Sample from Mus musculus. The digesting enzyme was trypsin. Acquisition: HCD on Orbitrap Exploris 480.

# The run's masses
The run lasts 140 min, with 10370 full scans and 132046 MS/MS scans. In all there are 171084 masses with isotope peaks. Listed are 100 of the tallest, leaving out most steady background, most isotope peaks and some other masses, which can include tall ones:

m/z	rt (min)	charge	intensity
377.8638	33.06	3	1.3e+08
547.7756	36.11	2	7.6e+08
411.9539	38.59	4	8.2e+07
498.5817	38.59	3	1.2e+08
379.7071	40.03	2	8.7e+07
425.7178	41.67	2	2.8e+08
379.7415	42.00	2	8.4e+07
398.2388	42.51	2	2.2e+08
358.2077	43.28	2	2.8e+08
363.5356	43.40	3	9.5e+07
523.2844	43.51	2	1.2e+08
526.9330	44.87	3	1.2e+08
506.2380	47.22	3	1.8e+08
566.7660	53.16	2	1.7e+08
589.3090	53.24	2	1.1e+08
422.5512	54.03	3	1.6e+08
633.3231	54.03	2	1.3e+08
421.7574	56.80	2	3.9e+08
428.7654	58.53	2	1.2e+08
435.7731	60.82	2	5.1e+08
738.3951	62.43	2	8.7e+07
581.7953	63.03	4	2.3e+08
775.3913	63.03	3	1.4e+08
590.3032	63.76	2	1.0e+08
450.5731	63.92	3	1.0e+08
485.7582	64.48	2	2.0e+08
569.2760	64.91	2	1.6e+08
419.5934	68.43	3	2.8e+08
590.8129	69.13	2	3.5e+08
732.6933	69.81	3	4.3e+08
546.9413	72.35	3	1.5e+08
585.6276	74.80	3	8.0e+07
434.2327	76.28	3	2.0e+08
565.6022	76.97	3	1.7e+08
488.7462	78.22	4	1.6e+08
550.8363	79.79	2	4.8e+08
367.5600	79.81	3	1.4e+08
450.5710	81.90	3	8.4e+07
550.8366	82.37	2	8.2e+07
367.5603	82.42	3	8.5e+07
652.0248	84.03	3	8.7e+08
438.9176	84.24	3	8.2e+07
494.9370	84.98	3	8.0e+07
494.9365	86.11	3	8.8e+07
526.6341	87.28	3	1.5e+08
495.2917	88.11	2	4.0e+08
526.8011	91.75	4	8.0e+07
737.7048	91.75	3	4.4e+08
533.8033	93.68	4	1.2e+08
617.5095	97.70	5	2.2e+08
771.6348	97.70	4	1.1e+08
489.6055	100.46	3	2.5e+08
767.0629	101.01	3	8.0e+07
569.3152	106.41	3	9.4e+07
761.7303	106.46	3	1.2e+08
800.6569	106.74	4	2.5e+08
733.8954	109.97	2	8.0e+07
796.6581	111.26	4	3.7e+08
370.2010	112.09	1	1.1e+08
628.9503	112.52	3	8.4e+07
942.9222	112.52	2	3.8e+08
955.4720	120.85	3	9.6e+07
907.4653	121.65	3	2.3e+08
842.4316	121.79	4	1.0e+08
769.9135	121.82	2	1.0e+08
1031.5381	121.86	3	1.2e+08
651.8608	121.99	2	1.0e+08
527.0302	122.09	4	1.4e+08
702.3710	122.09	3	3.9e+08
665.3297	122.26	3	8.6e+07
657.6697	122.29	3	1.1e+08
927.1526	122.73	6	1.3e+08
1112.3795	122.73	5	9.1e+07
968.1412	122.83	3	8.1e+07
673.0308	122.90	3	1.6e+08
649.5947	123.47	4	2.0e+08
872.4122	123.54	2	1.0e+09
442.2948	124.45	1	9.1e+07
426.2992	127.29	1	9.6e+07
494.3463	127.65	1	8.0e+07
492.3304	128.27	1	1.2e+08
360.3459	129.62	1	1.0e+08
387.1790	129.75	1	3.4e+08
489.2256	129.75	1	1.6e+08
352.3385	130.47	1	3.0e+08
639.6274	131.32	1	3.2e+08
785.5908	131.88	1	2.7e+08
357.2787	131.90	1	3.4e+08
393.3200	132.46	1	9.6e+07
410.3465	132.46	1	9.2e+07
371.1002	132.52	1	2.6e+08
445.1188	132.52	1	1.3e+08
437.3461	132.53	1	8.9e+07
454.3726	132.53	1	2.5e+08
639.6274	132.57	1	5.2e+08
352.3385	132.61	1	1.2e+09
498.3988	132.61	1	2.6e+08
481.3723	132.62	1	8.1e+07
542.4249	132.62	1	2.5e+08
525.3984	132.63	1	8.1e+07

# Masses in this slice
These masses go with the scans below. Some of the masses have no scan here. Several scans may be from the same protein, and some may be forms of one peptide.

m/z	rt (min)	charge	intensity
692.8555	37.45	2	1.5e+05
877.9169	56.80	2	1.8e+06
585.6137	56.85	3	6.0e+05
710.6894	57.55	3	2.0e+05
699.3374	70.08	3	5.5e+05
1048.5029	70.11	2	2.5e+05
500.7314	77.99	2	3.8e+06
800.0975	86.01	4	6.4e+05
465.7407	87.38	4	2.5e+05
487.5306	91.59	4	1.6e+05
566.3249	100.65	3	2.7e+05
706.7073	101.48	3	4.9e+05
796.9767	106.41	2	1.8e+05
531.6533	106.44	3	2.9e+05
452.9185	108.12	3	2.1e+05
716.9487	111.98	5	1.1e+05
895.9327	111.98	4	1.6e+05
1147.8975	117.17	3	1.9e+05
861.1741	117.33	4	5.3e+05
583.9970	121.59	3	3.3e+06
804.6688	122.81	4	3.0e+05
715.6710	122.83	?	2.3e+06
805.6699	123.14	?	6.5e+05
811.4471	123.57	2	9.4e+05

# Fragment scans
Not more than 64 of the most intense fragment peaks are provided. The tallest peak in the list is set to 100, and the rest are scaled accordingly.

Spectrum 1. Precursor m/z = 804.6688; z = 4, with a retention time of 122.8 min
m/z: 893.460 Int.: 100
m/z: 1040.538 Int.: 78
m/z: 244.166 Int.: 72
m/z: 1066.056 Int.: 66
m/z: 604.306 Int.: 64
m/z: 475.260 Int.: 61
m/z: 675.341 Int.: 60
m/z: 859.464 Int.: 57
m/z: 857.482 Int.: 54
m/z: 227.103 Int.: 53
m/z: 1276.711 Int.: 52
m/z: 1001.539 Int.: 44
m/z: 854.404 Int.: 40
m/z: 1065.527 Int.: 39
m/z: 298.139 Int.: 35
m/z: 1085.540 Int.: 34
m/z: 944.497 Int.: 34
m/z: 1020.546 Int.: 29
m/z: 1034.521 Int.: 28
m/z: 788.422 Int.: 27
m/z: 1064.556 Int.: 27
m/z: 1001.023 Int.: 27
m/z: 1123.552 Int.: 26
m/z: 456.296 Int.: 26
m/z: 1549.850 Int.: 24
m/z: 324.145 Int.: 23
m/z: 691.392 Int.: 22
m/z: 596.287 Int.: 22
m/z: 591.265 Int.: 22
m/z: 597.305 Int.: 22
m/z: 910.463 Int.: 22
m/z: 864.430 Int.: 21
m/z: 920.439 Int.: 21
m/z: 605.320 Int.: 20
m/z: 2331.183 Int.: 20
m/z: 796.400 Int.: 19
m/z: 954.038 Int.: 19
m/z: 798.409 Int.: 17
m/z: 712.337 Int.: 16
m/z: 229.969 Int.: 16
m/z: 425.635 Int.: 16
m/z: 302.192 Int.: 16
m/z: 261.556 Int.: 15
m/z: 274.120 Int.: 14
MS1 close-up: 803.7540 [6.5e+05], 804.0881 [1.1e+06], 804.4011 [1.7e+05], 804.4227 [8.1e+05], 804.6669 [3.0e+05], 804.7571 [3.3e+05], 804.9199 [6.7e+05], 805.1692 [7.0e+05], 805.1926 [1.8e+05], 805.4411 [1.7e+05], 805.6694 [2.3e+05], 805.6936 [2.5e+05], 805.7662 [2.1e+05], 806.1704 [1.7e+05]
Plausible peptides:
1. HWLQGIELSLVPHYDVLEPEALAEGVSGR as its M+1 isotope	fairly confident
Protein: Protein mono-ADP-ribosyltransferase PARP10 (Parp10, Q8CIE4)
Annotation: y5 (475.260) | y6 (604.306) | y7 (675.341) | y8 (788.422) | y9 (859.464) | y11 (1085.540) | b2 (324.145) | b7 (864.430) | b9 (1064.556) | b11 (1276.711) | b16^2+ (944.497) | b17^2+ (1001.023) | internal PEA (298.139)

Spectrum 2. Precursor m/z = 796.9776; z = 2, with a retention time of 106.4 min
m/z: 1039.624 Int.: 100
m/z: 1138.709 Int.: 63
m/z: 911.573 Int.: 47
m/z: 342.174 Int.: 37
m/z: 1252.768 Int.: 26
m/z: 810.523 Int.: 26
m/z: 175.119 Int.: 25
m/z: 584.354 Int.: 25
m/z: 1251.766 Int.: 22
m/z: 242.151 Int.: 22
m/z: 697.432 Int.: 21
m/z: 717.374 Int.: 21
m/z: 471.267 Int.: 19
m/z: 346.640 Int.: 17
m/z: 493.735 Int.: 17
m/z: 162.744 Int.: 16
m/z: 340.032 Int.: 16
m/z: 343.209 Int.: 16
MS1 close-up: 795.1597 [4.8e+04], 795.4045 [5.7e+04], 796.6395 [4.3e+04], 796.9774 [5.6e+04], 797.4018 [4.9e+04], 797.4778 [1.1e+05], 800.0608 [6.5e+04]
Plausible peptides:
1. VNQLVQTLILQPAR	confident
Protein: Rho GTPase activating protein 4 (Arhgap4, B1AUY3)
Annotation: y1 (175.119) | y3 (343.209) | y4 (471.267) | y5 (584.354) | y6 (697.432) | y7 (810.523) | y8 (911.573) | y9 (1039.624) | y10 (1138.709) | y11 (1251.766) | b3 (342.174) | internal QL (242.151) | y11 isotope (1252.768)

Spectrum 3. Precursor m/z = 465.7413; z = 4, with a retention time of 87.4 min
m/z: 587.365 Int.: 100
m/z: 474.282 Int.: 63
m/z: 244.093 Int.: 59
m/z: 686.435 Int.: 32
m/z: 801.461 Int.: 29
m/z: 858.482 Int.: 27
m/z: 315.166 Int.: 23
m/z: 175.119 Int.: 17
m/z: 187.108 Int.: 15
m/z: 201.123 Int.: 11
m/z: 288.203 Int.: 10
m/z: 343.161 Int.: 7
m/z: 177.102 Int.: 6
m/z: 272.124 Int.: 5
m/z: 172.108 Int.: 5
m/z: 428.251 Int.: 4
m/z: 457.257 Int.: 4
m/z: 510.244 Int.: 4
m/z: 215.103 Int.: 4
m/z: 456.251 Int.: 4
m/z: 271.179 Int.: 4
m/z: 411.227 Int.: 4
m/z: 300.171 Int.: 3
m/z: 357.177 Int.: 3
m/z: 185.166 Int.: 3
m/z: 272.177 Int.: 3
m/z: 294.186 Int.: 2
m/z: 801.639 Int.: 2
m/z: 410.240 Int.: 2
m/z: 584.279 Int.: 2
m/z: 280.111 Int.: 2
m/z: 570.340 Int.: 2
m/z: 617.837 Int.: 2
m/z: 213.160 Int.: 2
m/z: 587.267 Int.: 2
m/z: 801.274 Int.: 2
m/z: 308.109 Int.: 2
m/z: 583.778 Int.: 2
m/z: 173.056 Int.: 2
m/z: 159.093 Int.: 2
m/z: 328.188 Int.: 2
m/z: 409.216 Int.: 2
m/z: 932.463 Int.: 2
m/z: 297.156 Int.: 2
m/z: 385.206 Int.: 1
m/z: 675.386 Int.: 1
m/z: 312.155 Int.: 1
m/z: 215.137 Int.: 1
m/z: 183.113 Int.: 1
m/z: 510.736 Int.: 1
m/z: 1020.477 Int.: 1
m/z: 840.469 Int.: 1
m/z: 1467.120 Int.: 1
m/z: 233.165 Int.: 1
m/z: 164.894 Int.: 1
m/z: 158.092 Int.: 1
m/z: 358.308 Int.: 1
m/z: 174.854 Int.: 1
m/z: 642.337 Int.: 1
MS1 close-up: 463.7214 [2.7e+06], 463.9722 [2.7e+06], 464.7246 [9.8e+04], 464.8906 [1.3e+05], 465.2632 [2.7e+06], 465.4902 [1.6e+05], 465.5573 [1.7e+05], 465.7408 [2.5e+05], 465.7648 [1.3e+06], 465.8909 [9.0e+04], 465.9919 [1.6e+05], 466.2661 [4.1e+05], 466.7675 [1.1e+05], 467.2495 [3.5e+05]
Plausible peptides:
1. VDPGFIYNNNNNLPLR	fairly confident
Protein: Transmembrane protein 178B (Tmem178b, A0A5F8MQ13)
Annotation: y1 (175.119) | y2 (288.203) | y7 (840.469) | b2 (215.103) | b3 (312.155) | b9 (1020.477) | y1-NH3 (158.092) | y2-NH3 (271.179) | a2 (187.108)
Another precursor seems to contribute: AGDVLWLR/2 at m/z 465.26, with b3 (244.093) | b4 (343.161) | y3 (474.282) | y4 (587.365) | y5 (686.435) | y6 (801.461) | y7 (858.482)

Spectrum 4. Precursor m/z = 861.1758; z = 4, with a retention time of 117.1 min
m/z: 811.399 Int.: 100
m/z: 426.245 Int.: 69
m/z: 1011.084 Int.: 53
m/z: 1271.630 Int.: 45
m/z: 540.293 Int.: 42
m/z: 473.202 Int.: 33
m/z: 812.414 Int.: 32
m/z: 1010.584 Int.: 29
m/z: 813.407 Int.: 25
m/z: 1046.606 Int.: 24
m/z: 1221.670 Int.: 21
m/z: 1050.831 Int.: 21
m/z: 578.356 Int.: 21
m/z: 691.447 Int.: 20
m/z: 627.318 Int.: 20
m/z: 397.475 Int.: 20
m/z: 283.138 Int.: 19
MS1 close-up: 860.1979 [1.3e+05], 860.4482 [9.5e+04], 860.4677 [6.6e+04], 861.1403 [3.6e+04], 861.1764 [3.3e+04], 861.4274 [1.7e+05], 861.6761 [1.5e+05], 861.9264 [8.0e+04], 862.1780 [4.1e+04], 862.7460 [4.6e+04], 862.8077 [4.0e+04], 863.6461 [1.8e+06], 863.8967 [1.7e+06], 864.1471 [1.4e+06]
Plausible peptides:
1. ILHTLLASGEDALDFTQESEPSYIGDVNPPGR	tentative
Protein: Nuclear pore complex protein Nup93 (Nup93, Q8BJ71), if the peptide is right
Annotation: y4 (426.245) | y5 (540.293) | y8 (811.399) | y12 (1271.630) | b5 (578.356) | b6 (691.447) | b12 (1221.670) | y12-H2O^2+ (627.318)

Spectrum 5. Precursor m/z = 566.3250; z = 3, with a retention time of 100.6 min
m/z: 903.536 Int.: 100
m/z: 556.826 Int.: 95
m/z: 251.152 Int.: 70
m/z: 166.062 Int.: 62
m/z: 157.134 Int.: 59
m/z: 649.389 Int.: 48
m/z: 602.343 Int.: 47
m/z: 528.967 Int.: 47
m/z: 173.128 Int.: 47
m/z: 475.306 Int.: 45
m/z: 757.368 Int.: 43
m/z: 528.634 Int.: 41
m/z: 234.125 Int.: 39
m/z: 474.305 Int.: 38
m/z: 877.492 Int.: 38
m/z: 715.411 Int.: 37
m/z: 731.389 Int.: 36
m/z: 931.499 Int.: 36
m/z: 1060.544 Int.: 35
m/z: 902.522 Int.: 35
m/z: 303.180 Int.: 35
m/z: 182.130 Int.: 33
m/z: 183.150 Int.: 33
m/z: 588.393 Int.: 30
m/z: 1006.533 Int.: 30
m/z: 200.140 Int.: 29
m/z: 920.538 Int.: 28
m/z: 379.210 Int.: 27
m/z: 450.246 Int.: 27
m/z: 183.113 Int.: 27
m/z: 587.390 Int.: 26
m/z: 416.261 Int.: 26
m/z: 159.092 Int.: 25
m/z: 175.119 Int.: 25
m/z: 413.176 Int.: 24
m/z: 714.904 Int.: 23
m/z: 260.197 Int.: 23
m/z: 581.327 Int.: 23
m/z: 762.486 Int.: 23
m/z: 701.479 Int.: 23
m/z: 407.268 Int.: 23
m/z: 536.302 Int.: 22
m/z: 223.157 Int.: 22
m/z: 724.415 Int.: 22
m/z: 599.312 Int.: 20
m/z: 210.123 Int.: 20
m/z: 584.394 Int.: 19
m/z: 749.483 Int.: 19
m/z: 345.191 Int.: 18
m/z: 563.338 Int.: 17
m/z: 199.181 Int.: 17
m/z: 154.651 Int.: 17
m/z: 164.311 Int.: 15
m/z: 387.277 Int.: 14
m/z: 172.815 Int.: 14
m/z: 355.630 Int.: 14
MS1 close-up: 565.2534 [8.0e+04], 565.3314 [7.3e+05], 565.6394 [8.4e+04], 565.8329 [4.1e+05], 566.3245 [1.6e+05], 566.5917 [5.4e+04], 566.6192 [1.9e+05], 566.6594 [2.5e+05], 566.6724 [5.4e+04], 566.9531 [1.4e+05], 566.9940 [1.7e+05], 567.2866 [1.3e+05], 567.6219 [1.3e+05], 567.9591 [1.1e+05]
Plausible peptides:
1. IHQALKEDILEFIK	confident
Protein: Cullin-5 (Cul5, Q9D5V5)
Annotation: y2 (260.197) | y3 (407.268) | y4 (536.302) | y5 (649.389) | y6 (762.486) | y7 (877.492) | y8 (1006.533) | y13^3+ (528.634) | b2 (251.152) | b3 (379.210) | b4 (450.246) | b5 (563.338) | b10^2+ (581.327) | y12-H2O^2+ (714.904) | y12-NH3^2+ (715.411) | a2 (223.157) | y13^3+ isotope (528.967)
Another precursor seems to contribute: ALANMHESLEWLAGR/3 at m/z 566.62, with y1 (175.119) | y3 (303.180) | y4 (416.261) | y5 (602.343) | y6 (731.389) | y8 (931.499) | y9 (1060.544)

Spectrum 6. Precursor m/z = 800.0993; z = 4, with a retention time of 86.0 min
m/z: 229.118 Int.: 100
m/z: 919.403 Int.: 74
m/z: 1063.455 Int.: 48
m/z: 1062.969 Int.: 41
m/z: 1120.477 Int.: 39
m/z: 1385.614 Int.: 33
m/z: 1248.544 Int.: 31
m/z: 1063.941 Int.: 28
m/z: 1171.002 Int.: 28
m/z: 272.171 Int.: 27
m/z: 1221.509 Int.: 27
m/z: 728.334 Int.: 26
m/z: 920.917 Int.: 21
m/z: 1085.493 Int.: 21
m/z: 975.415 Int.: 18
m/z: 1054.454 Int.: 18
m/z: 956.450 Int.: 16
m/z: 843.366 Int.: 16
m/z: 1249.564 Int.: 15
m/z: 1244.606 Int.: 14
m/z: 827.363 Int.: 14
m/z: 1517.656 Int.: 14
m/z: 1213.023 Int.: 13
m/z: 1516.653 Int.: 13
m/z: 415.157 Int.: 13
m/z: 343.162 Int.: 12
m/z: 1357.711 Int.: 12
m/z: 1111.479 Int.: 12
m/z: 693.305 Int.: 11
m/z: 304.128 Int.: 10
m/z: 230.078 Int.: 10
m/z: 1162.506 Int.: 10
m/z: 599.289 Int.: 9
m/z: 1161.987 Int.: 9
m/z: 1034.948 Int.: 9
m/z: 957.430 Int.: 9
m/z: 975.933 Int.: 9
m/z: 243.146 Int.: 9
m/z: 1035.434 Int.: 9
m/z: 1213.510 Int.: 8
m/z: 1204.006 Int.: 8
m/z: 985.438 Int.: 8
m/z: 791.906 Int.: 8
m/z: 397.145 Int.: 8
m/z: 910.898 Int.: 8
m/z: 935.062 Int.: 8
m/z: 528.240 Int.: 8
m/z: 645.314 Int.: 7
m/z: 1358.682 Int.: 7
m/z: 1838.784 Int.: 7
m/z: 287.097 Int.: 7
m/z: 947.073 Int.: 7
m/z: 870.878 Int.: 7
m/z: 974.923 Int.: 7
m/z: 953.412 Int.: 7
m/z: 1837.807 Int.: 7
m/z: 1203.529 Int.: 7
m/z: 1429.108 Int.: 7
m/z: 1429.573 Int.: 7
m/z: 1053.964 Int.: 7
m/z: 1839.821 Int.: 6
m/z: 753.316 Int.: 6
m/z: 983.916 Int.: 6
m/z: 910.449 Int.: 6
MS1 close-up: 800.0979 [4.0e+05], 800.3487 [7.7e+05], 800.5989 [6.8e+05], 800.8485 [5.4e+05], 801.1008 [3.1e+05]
Plausible peptides:
1. VEIGGDGQTTDGTEPSHMHYELDENYFR	confident
Protein: Galactocerebrosidase (Galc, P54818)
Annotation: y4 (599.289) | y5 (728.334) | y6 (843.366) | y7 (956.450) | y8 (1085.493) | y9 (1248.544) | y10 (1385.614) | y10^2+ (693.305) | y11 (1516.653) | y12^2+ (827.363) | y13^2+ (870.878) | y14 (1837.807) | y14^2+ (919.403) | y15^2+ (983.916) | y17^2+ (1062.969) | y18^2+ (1120.477) | y19^2+ (1171.002) | y20^2+ (1221.509) | b2 (229.118) | b19^2+ (975.415) | y14-NH3^2+ (910.898) | y15-H2O^2+ (974.923) | y17-H2O^2+ (1053.964) | y17-NH3^2+ (1054.454) | y18-H2O^2+ (1111.479) | y19-H2O^2+ (1161.987) | y20-NH3^2+ (1213.023) | b13-H2O (1213.510) | b26-H2O^2+ (1429.573) | internal GGD (230.078) | internal GGDG (287.097) | internal IGGD (343.162) | internal PSHMHY (753.316) | y11 isotope (1517.656)

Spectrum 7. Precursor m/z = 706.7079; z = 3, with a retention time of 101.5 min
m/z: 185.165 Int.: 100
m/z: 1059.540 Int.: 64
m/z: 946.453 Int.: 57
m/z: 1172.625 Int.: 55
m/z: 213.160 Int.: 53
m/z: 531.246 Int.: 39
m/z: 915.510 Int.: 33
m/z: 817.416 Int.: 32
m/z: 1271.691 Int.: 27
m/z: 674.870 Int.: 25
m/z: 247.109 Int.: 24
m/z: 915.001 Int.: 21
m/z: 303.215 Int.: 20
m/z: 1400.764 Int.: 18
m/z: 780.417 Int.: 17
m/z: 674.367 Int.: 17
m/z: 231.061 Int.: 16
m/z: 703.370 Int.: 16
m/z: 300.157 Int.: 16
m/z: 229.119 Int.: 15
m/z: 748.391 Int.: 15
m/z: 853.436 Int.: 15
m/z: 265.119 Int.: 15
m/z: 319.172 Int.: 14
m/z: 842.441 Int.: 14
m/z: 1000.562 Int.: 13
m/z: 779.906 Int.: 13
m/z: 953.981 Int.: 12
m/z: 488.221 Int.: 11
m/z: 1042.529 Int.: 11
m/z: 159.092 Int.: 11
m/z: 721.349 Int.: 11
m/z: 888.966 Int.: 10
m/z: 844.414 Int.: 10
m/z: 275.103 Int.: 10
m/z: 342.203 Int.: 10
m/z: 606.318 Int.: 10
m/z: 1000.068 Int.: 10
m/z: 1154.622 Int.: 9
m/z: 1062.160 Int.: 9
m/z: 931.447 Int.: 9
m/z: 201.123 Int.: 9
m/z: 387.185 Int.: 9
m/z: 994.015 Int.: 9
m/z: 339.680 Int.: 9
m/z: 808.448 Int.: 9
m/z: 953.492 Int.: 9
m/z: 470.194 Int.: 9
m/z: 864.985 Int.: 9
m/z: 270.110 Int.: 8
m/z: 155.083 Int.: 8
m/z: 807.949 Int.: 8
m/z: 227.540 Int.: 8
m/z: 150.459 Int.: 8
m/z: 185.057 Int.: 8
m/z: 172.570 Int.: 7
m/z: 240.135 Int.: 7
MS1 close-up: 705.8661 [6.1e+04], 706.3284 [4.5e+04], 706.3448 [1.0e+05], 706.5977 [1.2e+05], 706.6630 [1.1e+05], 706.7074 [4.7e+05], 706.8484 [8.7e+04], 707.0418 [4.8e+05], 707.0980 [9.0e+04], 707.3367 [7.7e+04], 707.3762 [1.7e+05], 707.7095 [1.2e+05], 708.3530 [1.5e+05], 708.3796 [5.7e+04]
Plausible peptides:
1. IVEAFGTEVLLENGDIDRK	confident
Protein: Dephospho-CoA kinase domain-containing protein (Dcakd, Q8BHC4)
Annotation: y2 (303.215) | y6 (703.370) | y7 (817.416) | y8 (946.453) | y9 (1059.540) | y10 (1172.625) | y11 (1271.691) | y12 (1400.764) | y14^2+ (779.906) | y15^2+ (853.436) | y16^2+ (888.966) | y17^2+ (953.492) | b2 (213.160) | b3 (342.203) | y9-NH3 (1042.529) | y10-H2O (1154.622) | y18-H2O^2+ (994.015) | a2 (185.165) | internal VE-CO (201.123) | internal VE (229.119) | internal VEA (300.157) | internal GTEV (387.185)

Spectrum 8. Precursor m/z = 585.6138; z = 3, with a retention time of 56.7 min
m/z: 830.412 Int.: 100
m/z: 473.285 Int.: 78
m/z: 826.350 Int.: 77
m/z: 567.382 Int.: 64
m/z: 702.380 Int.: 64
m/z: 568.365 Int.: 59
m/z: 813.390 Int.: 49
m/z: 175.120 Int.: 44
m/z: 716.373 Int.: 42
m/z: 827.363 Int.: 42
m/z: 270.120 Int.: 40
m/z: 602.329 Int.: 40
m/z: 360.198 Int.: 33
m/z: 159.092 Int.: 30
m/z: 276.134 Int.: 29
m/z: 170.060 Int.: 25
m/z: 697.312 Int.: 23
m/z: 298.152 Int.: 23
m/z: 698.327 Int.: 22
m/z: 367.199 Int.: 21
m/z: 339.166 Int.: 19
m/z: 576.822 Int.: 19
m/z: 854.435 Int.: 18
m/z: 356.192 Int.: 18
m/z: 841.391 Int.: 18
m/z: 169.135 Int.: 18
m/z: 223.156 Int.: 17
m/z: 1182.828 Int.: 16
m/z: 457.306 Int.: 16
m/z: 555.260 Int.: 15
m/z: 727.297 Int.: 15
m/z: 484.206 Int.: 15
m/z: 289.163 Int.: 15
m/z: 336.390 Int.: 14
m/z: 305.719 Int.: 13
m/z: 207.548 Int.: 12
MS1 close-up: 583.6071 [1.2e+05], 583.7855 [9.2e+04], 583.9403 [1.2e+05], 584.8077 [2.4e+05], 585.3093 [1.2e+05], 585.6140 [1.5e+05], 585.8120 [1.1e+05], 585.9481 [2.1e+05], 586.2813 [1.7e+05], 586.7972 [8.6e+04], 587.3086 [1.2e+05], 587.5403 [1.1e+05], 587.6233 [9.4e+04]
Plausible peptides:
1. VPAEGENEVNNELANR	confident
Protein: CYFIP-related Rac1 interactor B (Cyrib, Q921M7)
Annotation: y1 (175.120) | y2 (289.163) | y3 (360.198) | y4 (473.285) | y5 (602.329) | y6 (716.373) | y7 (830.412) | b7 (697.312) | b8 (826.350) | y7-NH3 (813.390) | a2 (169.135) | internal PAEGE (484.206)

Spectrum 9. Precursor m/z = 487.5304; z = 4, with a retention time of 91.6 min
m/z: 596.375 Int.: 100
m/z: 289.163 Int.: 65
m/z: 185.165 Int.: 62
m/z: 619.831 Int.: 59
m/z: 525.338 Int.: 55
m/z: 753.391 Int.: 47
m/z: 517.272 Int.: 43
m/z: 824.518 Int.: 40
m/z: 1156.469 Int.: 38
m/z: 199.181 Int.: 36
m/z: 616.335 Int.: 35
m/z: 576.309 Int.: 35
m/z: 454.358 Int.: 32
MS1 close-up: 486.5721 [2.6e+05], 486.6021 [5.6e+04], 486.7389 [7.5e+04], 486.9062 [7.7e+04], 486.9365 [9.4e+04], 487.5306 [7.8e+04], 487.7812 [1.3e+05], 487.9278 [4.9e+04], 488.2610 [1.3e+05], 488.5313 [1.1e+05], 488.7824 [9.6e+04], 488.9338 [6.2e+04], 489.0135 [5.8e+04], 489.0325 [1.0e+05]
Plausible peptides:
1. KPVTVAISLEGVHVIDNR	fairly confident
Protein: FERM domain-containing protein 8 (Frmd8, Q3UFK8)
Annotation: y2 (289.163) | y4 (517.272) | y5 (616.335) | y6 (753.391) | y10^2+ (576.309) | y11^2+ (619.831) | b5 (525.338) | b6 (596.375)

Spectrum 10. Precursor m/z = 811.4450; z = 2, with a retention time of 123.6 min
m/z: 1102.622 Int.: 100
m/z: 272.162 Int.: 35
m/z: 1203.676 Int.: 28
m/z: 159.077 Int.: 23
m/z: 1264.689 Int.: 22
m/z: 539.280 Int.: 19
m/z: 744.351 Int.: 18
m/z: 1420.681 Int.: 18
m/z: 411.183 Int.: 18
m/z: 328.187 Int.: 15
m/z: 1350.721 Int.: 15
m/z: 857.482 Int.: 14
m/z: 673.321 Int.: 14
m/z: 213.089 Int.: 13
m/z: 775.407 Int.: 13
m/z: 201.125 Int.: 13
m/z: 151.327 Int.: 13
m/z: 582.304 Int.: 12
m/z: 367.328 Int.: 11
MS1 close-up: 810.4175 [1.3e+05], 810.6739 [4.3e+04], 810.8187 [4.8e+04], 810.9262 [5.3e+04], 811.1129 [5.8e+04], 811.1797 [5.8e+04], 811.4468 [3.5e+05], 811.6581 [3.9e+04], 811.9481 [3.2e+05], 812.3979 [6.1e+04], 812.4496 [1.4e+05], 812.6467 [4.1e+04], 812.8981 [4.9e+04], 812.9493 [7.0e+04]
Plausible peptides:
1. TGLFTPDLAFEAIVK	fairly confident
Protein: Dynamin-2 (Dnm2, P39054)
Annotation: y10 (1102.622) | y11 (1203.676) | y12 (1350.721) | b2 (159.077) | b3 (272.162) | internal PD (213.089) | internal PDLAFE (673.321)

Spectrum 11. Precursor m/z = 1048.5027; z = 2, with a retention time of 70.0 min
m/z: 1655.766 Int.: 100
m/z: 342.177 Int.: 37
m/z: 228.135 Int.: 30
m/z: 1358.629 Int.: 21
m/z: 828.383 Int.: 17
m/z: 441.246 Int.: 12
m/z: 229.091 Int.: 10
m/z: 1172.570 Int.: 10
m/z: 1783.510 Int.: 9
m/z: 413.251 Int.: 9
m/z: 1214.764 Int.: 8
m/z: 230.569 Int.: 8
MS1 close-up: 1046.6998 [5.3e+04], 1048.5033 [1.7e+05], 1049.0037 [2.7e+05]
Plausible peptides:
1. INNVPAEGENEVNNELANR	fairly confident
Protein: CYFIP-related Rac1 interactor B (Cyrib, Q921M7)
Annotation: y10 (1172.570) | y12 (1358.629) | y15 (1655.766) | y15^2+ (828.383) | b2 (228.135) | b3 (342.177) | b4 (441.246) | a4 (413.251)

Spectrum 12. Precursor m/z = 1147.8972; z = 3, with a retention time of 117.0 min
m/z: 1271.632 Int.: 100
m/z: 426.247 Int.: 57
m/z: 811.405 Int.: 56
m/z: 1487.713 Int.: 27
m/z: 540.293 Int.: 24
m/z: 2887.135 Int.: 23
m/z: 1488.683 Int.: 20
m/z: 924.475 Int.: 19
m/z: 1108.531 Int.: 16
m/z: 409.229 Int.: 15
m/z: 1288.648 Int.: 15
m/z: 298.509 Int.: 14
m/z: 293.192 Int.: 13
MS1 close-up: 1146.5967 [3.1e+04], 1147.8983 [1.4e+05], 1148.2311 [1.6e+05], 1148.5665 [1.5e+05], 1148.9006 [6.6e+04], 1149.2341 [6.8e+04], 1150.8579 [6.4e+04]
Plausible peptides:
1. ILHTLLASGEDALDFTQESEPSYIGDVNPPGR	tentative
Protein: Nuclear pore complex protein Nup93 (Nup93, Q8BJ71), if the peptide is right
Annotation: y4 (426.247) | y5 (540.293) | y8 (811.405) | y9 (924.475) | y12 (1271.632) | y14 (1487.713)

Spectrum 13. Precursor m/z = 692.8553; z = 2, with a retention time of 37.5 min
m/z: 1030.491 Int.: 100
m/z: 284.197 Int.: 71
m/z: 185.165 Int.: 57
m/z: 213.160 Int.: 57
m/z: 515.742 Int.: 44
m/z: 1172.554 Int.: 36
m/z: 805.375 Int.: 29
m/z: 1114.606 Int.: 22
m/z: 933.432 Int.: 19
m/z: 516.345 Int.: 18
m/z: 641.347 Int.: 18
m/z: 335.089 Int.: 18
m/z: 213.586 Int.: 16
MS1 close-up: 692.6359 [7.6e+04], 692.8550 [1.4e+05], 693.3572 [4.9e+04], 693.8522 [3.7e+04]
Plausible peptides:
1. VLAAPQEESNAQK	fairly confident
Protein: Lipid droplet-associated hydrolase (Ldah, A0AAR0Q0P9)
Annotation: y7 (805.375) | y8 (933.432) | y9 (1030.491) | y9^2+ (515.742) | y11 (1172.554) | b2 (213.160) | b3 (284.197) | a2 (185.165)

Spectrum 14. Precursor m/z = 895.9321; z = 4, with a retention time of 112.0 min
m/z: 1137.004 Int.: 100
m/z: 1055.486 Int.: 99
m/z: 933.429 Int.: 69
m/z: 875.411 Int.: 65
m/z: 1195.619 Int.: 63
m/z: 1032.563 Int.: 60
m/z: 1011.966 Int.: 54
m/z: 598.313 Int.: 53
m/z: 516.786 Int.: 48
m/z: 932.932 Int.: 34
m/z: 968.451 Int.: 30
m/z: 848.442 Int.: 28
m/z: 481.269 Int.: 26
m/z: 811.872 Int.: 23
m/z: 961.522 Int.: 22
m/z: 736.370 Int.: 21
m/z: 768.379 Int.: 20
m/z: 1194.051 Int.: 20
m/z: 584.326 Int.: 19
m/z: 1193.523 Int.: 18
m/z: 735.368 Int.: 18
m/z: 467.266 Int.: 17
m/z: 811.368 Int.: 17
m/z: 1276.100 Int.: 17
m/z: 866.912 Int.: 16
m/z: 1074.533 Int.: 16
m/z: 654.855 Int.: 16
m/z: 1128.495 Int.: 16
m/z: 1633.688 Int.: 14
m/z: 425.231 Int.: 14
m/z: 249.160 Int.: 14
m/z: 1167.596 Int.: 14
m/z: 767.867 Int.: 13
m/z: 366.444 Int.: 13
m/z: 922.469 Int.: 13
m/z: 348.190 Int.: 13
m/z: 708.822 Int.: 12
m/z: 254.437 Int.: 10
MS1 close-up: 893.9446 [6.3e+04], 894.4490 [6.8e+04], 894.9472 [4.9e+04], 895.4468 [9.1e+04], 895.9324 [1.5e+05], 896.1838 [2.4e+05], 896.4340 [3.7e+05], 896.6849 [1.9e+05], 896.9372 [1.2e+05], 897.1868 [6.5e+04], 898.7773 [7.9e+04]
Plausible peptides:
1. AFIHHELLAYLYSSADQSSLMEESAEQAQRR	fairly confident
Protein: Dynamin-2 (Dnm2, P39054)
Annotation: y9 (1074.533) | y13^2+ (767.867) | y14^2+ (811.368) | y15^2+ (875.411) | y16^2+ (932.932) | y17^2+ (968.451) | y18^2+ (1011.966) | y19^2+ (1055.486) | y20^2+ (1137.004) | b6 (735.368) | b7 (848.442) | b8 (961.522) | b8^2+ (481.269) | b9 (1032.563) | b9^2+ (516.786) | b10 (1195.619) | b10^2+ (598.313) | b11^2+ (654.855) | y15-NH3^2+ (866.912) | y20-NH3^2+ (1128.495) | internal LAY (348.190) | y14^2+ isotope (811.872) | y16^2+ isotope (933.429)

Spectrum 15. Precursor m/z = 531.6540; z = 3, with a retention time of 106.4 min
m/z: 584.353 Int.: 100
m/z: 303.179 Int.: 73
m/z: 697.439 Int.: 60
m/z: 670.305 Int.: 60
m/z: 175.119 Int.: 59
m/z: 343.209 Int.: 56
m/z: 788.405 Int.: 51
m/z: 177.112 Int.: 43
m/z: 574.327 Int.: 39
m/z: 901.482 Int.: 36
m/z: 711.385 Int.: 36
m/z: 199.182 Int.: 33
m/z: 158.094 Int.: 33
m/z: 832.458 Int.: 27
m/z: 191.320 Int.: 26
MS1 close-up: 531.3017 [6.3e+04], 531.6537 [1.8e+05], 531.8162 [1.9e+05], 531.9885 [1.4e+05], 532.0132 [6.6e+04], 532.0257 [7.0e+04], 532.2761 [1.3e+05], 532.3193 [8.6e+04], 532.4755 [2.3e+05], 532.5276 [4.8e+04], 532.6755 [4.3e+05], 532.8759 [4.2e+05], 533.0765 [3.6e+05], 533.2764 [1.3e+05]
Same neutral mass as scan 2, at another charge and at about the same time. Shared peaks include that scan's y1, y3, y5 and y6.
Plausible peptides:
1. VNQLVQTLILQPAR	fairly confident
Protein: Rho GTPase activating protein 4 (Arhgap4, B1AUY3)
Annotation: y1 (175.119) | y3 (343.209) | y5 (584.353) | y6 (697.439) | y1-NH3 (158.094)

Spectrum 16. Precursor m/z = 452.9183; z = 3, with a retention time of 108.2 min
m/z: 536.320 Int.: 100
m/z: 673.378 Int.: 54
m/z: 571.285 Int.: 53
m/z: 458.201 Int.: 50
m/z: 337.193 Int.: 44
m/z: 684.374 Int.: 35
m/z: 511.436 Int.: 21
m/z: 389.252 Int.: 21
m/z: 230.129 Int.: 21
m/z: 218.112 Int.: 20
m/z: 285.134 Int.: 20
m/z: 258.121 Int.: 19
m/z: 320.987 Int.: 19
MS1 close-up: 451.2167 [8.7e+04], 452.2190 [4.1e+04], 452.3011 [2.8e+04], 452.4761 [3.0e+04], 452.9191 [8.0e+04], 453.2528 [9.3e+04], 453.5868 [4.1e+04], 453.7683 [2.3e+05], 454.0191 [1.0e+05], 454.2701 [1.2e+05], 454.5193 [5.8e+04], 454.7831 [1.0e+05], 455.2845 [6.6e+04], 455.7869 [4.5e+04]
Plausible peptides:
1. QFAE(-18.01)ILHFTLR	leaning
Protein: CYFIP-related Rac1 interactor B (Cyrib, Q921M7), if the peptide is right
Annotation: y3 (389.252) | y4 (536.320) | y5 (673.378) | y5^2+ (337.193) | b4 (458.201) | b5 (571.285) | b6 (684.374) | b2-H2O (258.121) | internal HF (285.134)

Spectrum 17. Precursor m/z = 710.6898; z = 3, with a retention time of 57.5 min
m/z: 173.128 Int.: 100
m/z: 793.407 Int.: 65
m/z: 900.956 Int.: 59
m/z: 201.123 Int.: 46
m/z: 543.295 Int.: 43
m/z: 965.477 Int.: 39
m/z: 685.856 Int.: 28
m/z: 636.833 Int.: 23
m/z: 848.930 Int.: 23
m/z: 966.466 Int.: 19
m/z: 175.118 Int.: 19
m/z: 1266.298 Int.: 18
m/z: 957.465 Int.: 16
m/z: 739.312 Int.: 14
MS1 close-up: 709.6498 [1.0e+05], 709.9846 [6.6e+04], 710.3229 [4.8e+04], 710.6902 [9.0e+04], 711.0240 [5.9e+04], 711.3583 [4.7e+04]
Plausible peptides:
1. SLESQSQVADQQEANALRR	fairly confident
Protein: Protein mono-ADP-ribosyltransferase PARP10 (Parp10, Q8CIE4)
Annotation: y1 (175.118) | y9^2+ (543.295) | y12^2+ (685.856) | y14^2+ (793.407) | y16^2+ (900.956) | y17^2+ (965.477) | b2 (201.123) | y15-NH3^2+ (848.930) | a2 (173.128)

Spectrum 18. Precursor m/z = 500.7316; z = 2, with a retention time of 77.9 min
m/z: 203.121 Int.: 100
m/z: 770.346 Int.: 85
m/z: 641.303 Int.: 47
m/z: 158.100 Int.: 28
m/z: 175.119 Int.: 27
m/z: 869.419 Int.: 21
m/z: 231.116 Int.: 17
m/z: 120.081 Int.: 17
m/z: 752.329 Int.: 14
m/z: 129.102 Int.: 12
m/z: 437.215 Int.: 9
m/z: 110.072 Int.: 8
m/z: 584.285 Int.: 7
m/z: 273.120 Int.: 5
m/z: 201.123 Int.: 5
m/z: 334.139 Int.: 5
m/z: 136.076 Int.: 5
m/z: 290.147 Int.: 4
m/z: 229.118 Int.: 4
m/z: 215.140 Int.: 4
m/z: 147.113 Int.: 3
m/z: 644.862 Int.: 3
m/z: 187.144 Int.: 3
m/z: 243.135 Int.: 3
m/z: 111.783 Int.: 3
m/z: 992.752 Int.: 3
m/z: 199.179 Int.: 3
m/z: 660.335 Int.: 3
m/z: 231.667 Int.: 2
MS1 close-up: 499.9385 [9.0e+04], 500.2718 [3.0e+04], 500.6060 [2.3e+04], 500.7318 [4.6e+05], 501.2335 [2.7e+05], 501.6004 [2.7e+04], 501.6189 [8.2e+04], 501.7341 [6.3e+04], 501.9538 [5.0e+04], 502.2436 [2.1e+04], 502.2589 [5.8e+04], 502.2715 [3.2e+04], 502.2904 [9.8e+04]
Plausible peptides:
1. MVEGFFDR	confident
Protein: Glutamate dehydrogenase 1, mitochondrial (Glud1, P26443)
Annotation: y1 (175.119) | y2 (290.147) | y3 (437.215) | y4 (584.285) | y5 (641.303) | y6 (770.346) | y7 (869.419) | b2 (231.116) | y2-NH3 (273.120) | y6-H2O (752.329) | a2 (203.121) | internal VE-CO (201.123) | internal VE (229.118) | internal EGF (334.139) | immonium F (120.081)

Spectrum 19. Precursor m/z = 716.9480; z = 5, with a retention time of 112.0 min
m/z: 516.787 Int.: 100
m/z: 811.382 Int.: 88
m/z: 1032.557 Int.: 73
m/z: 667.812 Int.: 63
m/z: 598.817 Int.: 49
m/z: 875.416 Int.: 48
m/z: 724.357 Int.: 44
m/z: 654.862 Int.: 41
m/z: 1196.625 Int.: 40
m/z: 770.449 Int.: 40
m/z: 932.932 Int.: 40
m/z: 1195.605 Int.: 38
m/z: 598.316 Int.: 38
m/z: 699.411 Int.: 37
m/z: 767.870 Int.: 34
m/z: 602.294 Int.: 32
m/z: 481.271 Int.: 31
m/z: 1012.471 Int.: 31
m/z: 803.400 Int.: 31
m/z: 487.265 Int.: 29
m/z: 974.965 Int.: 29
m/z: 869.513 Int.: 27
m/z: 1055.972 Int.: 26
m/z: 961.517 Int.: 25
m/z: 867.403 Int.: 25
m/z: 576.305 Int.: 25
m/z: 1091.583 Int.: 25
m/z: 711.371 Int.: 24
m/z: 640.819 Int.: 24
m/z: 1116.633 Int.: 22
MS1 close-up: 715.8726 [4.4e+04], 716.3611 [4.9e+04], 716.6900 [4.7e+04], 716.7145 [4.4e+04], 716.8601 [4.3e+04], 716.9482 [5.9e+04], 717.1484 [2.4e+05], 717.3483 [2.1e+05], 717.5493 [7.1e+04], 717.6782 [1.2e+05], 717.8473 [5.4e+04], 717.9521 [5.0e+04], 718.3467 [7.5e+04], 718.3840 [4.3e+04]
Same neutral mass as scan 14, in a different charge state and at about the same time. Recurring here: that scan's b9^2+, b10, b10^2+, b11^2+, y13^2+, y14^2+, y15^2+ and y16^2+.
Plausible peptides:
1. AFIHHELLAYLYSSADQSSLMEESAEQAQRR	fairly confident
Protein: Dynamin-2 (Dnm2, P39054)
Annotation: y10^2+ (602.294) | y11^2+ (667.812) | y12^2+ (724.357) | y13^2+ (767.870) | y14^2+ (811.382) | y15^2+ (875.416) | y16^2+ (932.932) | b8 (961.517) | b8^2+ (481.271) | b9 (1032.557) | b9^2+ (516.787) | b10 (1195.605) | b10^2+ (598.316) | b11^2+ (654.862) | b10^2+ isotope (598.817)

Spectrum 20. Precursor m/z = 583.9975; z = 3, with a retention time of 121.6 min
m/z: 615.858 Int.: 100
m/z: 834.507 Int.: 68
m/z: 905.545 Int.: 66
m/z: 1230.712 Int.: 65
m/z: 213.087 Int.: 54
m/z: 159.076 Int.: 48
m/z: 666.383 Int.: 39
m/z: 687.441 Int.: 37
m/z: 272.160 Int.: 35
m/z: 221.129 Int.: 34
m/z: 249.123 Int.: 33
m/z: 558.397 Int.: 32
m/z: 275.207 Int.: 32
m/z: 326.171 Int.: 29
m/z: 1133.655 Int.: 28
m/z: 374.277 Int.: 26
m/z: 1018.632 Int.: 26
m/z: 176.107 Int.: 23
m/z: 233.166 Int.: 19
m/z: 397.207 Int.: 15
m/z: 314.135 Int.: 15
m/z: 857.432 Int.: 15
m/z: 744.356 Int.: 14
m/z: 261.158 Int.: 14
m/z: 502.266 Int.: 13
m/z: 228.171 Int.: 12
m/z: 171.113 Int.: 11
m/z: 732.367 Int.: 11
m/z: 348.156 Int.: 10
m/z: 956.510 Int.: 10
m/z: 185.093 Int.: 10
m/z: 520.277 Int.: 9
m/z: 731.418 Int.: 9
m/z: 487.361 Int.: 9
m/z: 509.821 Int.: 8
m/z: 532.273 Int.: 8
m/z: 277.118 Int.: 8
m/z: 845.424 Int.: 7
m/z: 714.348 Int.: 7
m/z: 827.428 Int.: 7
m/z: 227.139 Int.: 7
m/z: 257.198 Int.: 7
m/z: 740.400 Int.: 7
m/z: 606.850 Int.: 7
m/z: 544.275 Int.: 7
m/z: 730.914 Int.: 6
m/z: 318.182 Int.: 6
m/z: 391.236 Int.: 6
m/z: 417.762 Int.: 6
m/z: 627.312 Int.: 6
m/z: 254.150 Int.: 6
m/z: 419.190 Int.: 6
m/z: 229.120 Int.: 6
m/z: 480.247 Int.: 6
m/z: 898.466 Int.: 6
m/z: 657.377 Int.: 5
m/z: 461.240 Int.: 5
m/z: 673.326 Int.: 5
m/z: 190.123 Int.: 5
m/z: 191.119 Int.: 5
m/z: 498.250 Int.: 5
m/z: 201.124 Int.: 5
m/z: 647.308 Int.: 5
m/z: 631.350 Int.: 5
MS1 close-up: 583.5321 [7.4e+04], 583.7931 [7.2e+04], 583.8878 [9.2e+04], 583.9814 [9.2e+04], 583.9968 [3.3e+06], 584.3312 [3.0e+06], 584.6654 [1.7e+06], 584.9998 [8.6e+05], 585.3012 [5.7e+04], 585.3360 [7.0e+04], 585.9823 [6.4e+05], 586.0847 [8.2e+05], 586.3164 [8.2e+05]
Relative to scan 10, this peptide measures about 128.10 Da heavier. The peaks in common include that scan's b2 and b3. Moved by the same mass: scan 10's y10 to 1230.712 (y11 here).
Plausible peptides:
1. TGLFTPDLAFEAIVKK	confident
Protein: Dynamin-2 (Dnm2, P39054)
Annotation: y2 (275.207) | y3 (374.277) | y4 (487.361) | y5 (558.397) | y6 (687.441) | y7 (834.507) | y7^2+ (417.762) | y8 (905.545) | y9 (1018.632) | y9^2+ (509.821) | y10 (1133.655) | y11 (1230.712) | y11^2+ (615.858) | y12^2+ (666.383) | b2 (159.076) | b3 (272.160) | b5 (520.277) | b7 (732.367) | y2-H2O (257.198) | y11-H2O^2+ (606.850) | y12-H2O^2+ (657.377) | y13-H2O^2+ (730.914) | b3-H2O (254.150) | b5-H2O (502.266) | b7-H2O (714.348) | b8-H2O (827.428) | b9-H2O (898.466) | internal GL (171.113) | internal PD-CO (185.093) | internal DL-CO (201.124) | internal PD (213.087) | internal FT-CO (221.129) | internal VK (228.171) | internal DL (229.120) | internal LF-CO (233.166) | internal FT (249.123) | internal LF (261.158) | internal FE (277.118) | internal TPD (314.135) | internal GLF (318.182) | internal PDL (326.171) | internal AFE (348.156) | internal PDLA (397.207) | internal AFEA (419.190) | internal LAFE (461.240) | internal PDLAF (544.275) | y13-H2O^2+ isotope (731.418)

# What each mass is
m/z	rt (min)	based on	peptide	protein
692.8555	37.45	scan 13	VLAAPQEESNAQK	Ldah
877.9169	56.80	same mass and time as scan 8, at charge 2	VPAEGENEVNNELANR	Cyrib
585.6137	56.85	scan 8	VPAEGENEVNNELANR	Cyrib
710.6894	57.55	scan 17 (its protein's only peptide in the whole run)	SLESQSQVADQQEANALRR	Parp10 (rests on one peptide)
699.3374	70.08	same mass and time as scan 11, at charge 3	INNVPAEGENEVNNELANR	Cyrib
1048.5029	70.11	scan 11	INNVPAEGENEVNNELANR	Cyrib
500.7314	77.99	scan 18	MVEGFFDR	Glud1
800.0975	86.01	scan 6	VEIGGDGQTTDGTEPSHMHYELDENYFR	Galc
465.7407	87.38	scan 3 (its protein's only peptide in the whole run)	VDPGFIYNNNNNLPLR	Tmem178b (rests on one peptide)
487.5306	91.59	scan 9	KPVTVAISLEGVHVIDNR	Frmd8
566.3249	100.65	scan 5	IHQALKEDILEFIK	Cul5
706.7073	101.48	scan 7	IVEAFGTEVLLENGDIDRK	Dcakd
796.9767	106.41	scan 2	VNQLVQTLILQPAR	Arhgap4
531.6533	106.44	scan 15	VNQLVQTLILQPAR	Arhgap4
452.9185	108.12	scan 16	QFAE(-18.01)ILHFTLR (uncertain)	Cyrib, if the peptide is right
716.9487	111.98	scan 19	AFIHHELLAYLYSSADQSSLMEESAEQAQRR	Dnm2
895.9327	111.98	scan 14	AFIHHELLAYLYSSADQSSLMEESAEQAQRR	Dnm2
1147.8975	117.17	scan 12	ILHTLLASGEDALDFTQESEPSYIGDVNPPGR (uncertain)	Nup93, if the peptide is right
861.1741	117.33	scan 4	ILHTLLASGEDALDFTQESEPSYIGDVNPPGR (uncertain)	Nup93, if the peptide is right
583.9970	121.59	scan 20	TGLFTPDLAFEAIVKK	Dnm2
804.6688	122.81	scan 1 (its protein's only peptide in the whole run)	HWLQGIELSLVPHYDVLEPEALAEGVSGR as its M+1 isotope	Parp10 (rests on one peptide)
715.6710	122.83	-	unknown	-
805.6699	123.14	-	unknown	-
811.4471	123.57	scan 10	TGLFTPDLAFEAIVK	Dnm2

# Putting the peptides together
- Scans 1 and 17: 2 peptides of Protein mono-ADP-ribosyltransferase PARP10 (Parp10, Q8CIE4). These scans cover residues 231-259 and 617-635 of its 960 residues.
- Scans 8 and 11: 2 peptides of CYFIP-related Rac1 interactor B (Cyrib, Q921M7). These scans cover residues 168-186 of its 324 residues. Scan 16 may belong here too.
- Scans 10, 14, 19 and 20: 3 peptides of Dynamin-2 (Dnm2, P39054). These scans cover residues 400-415 and 689-719 of its 870 residues.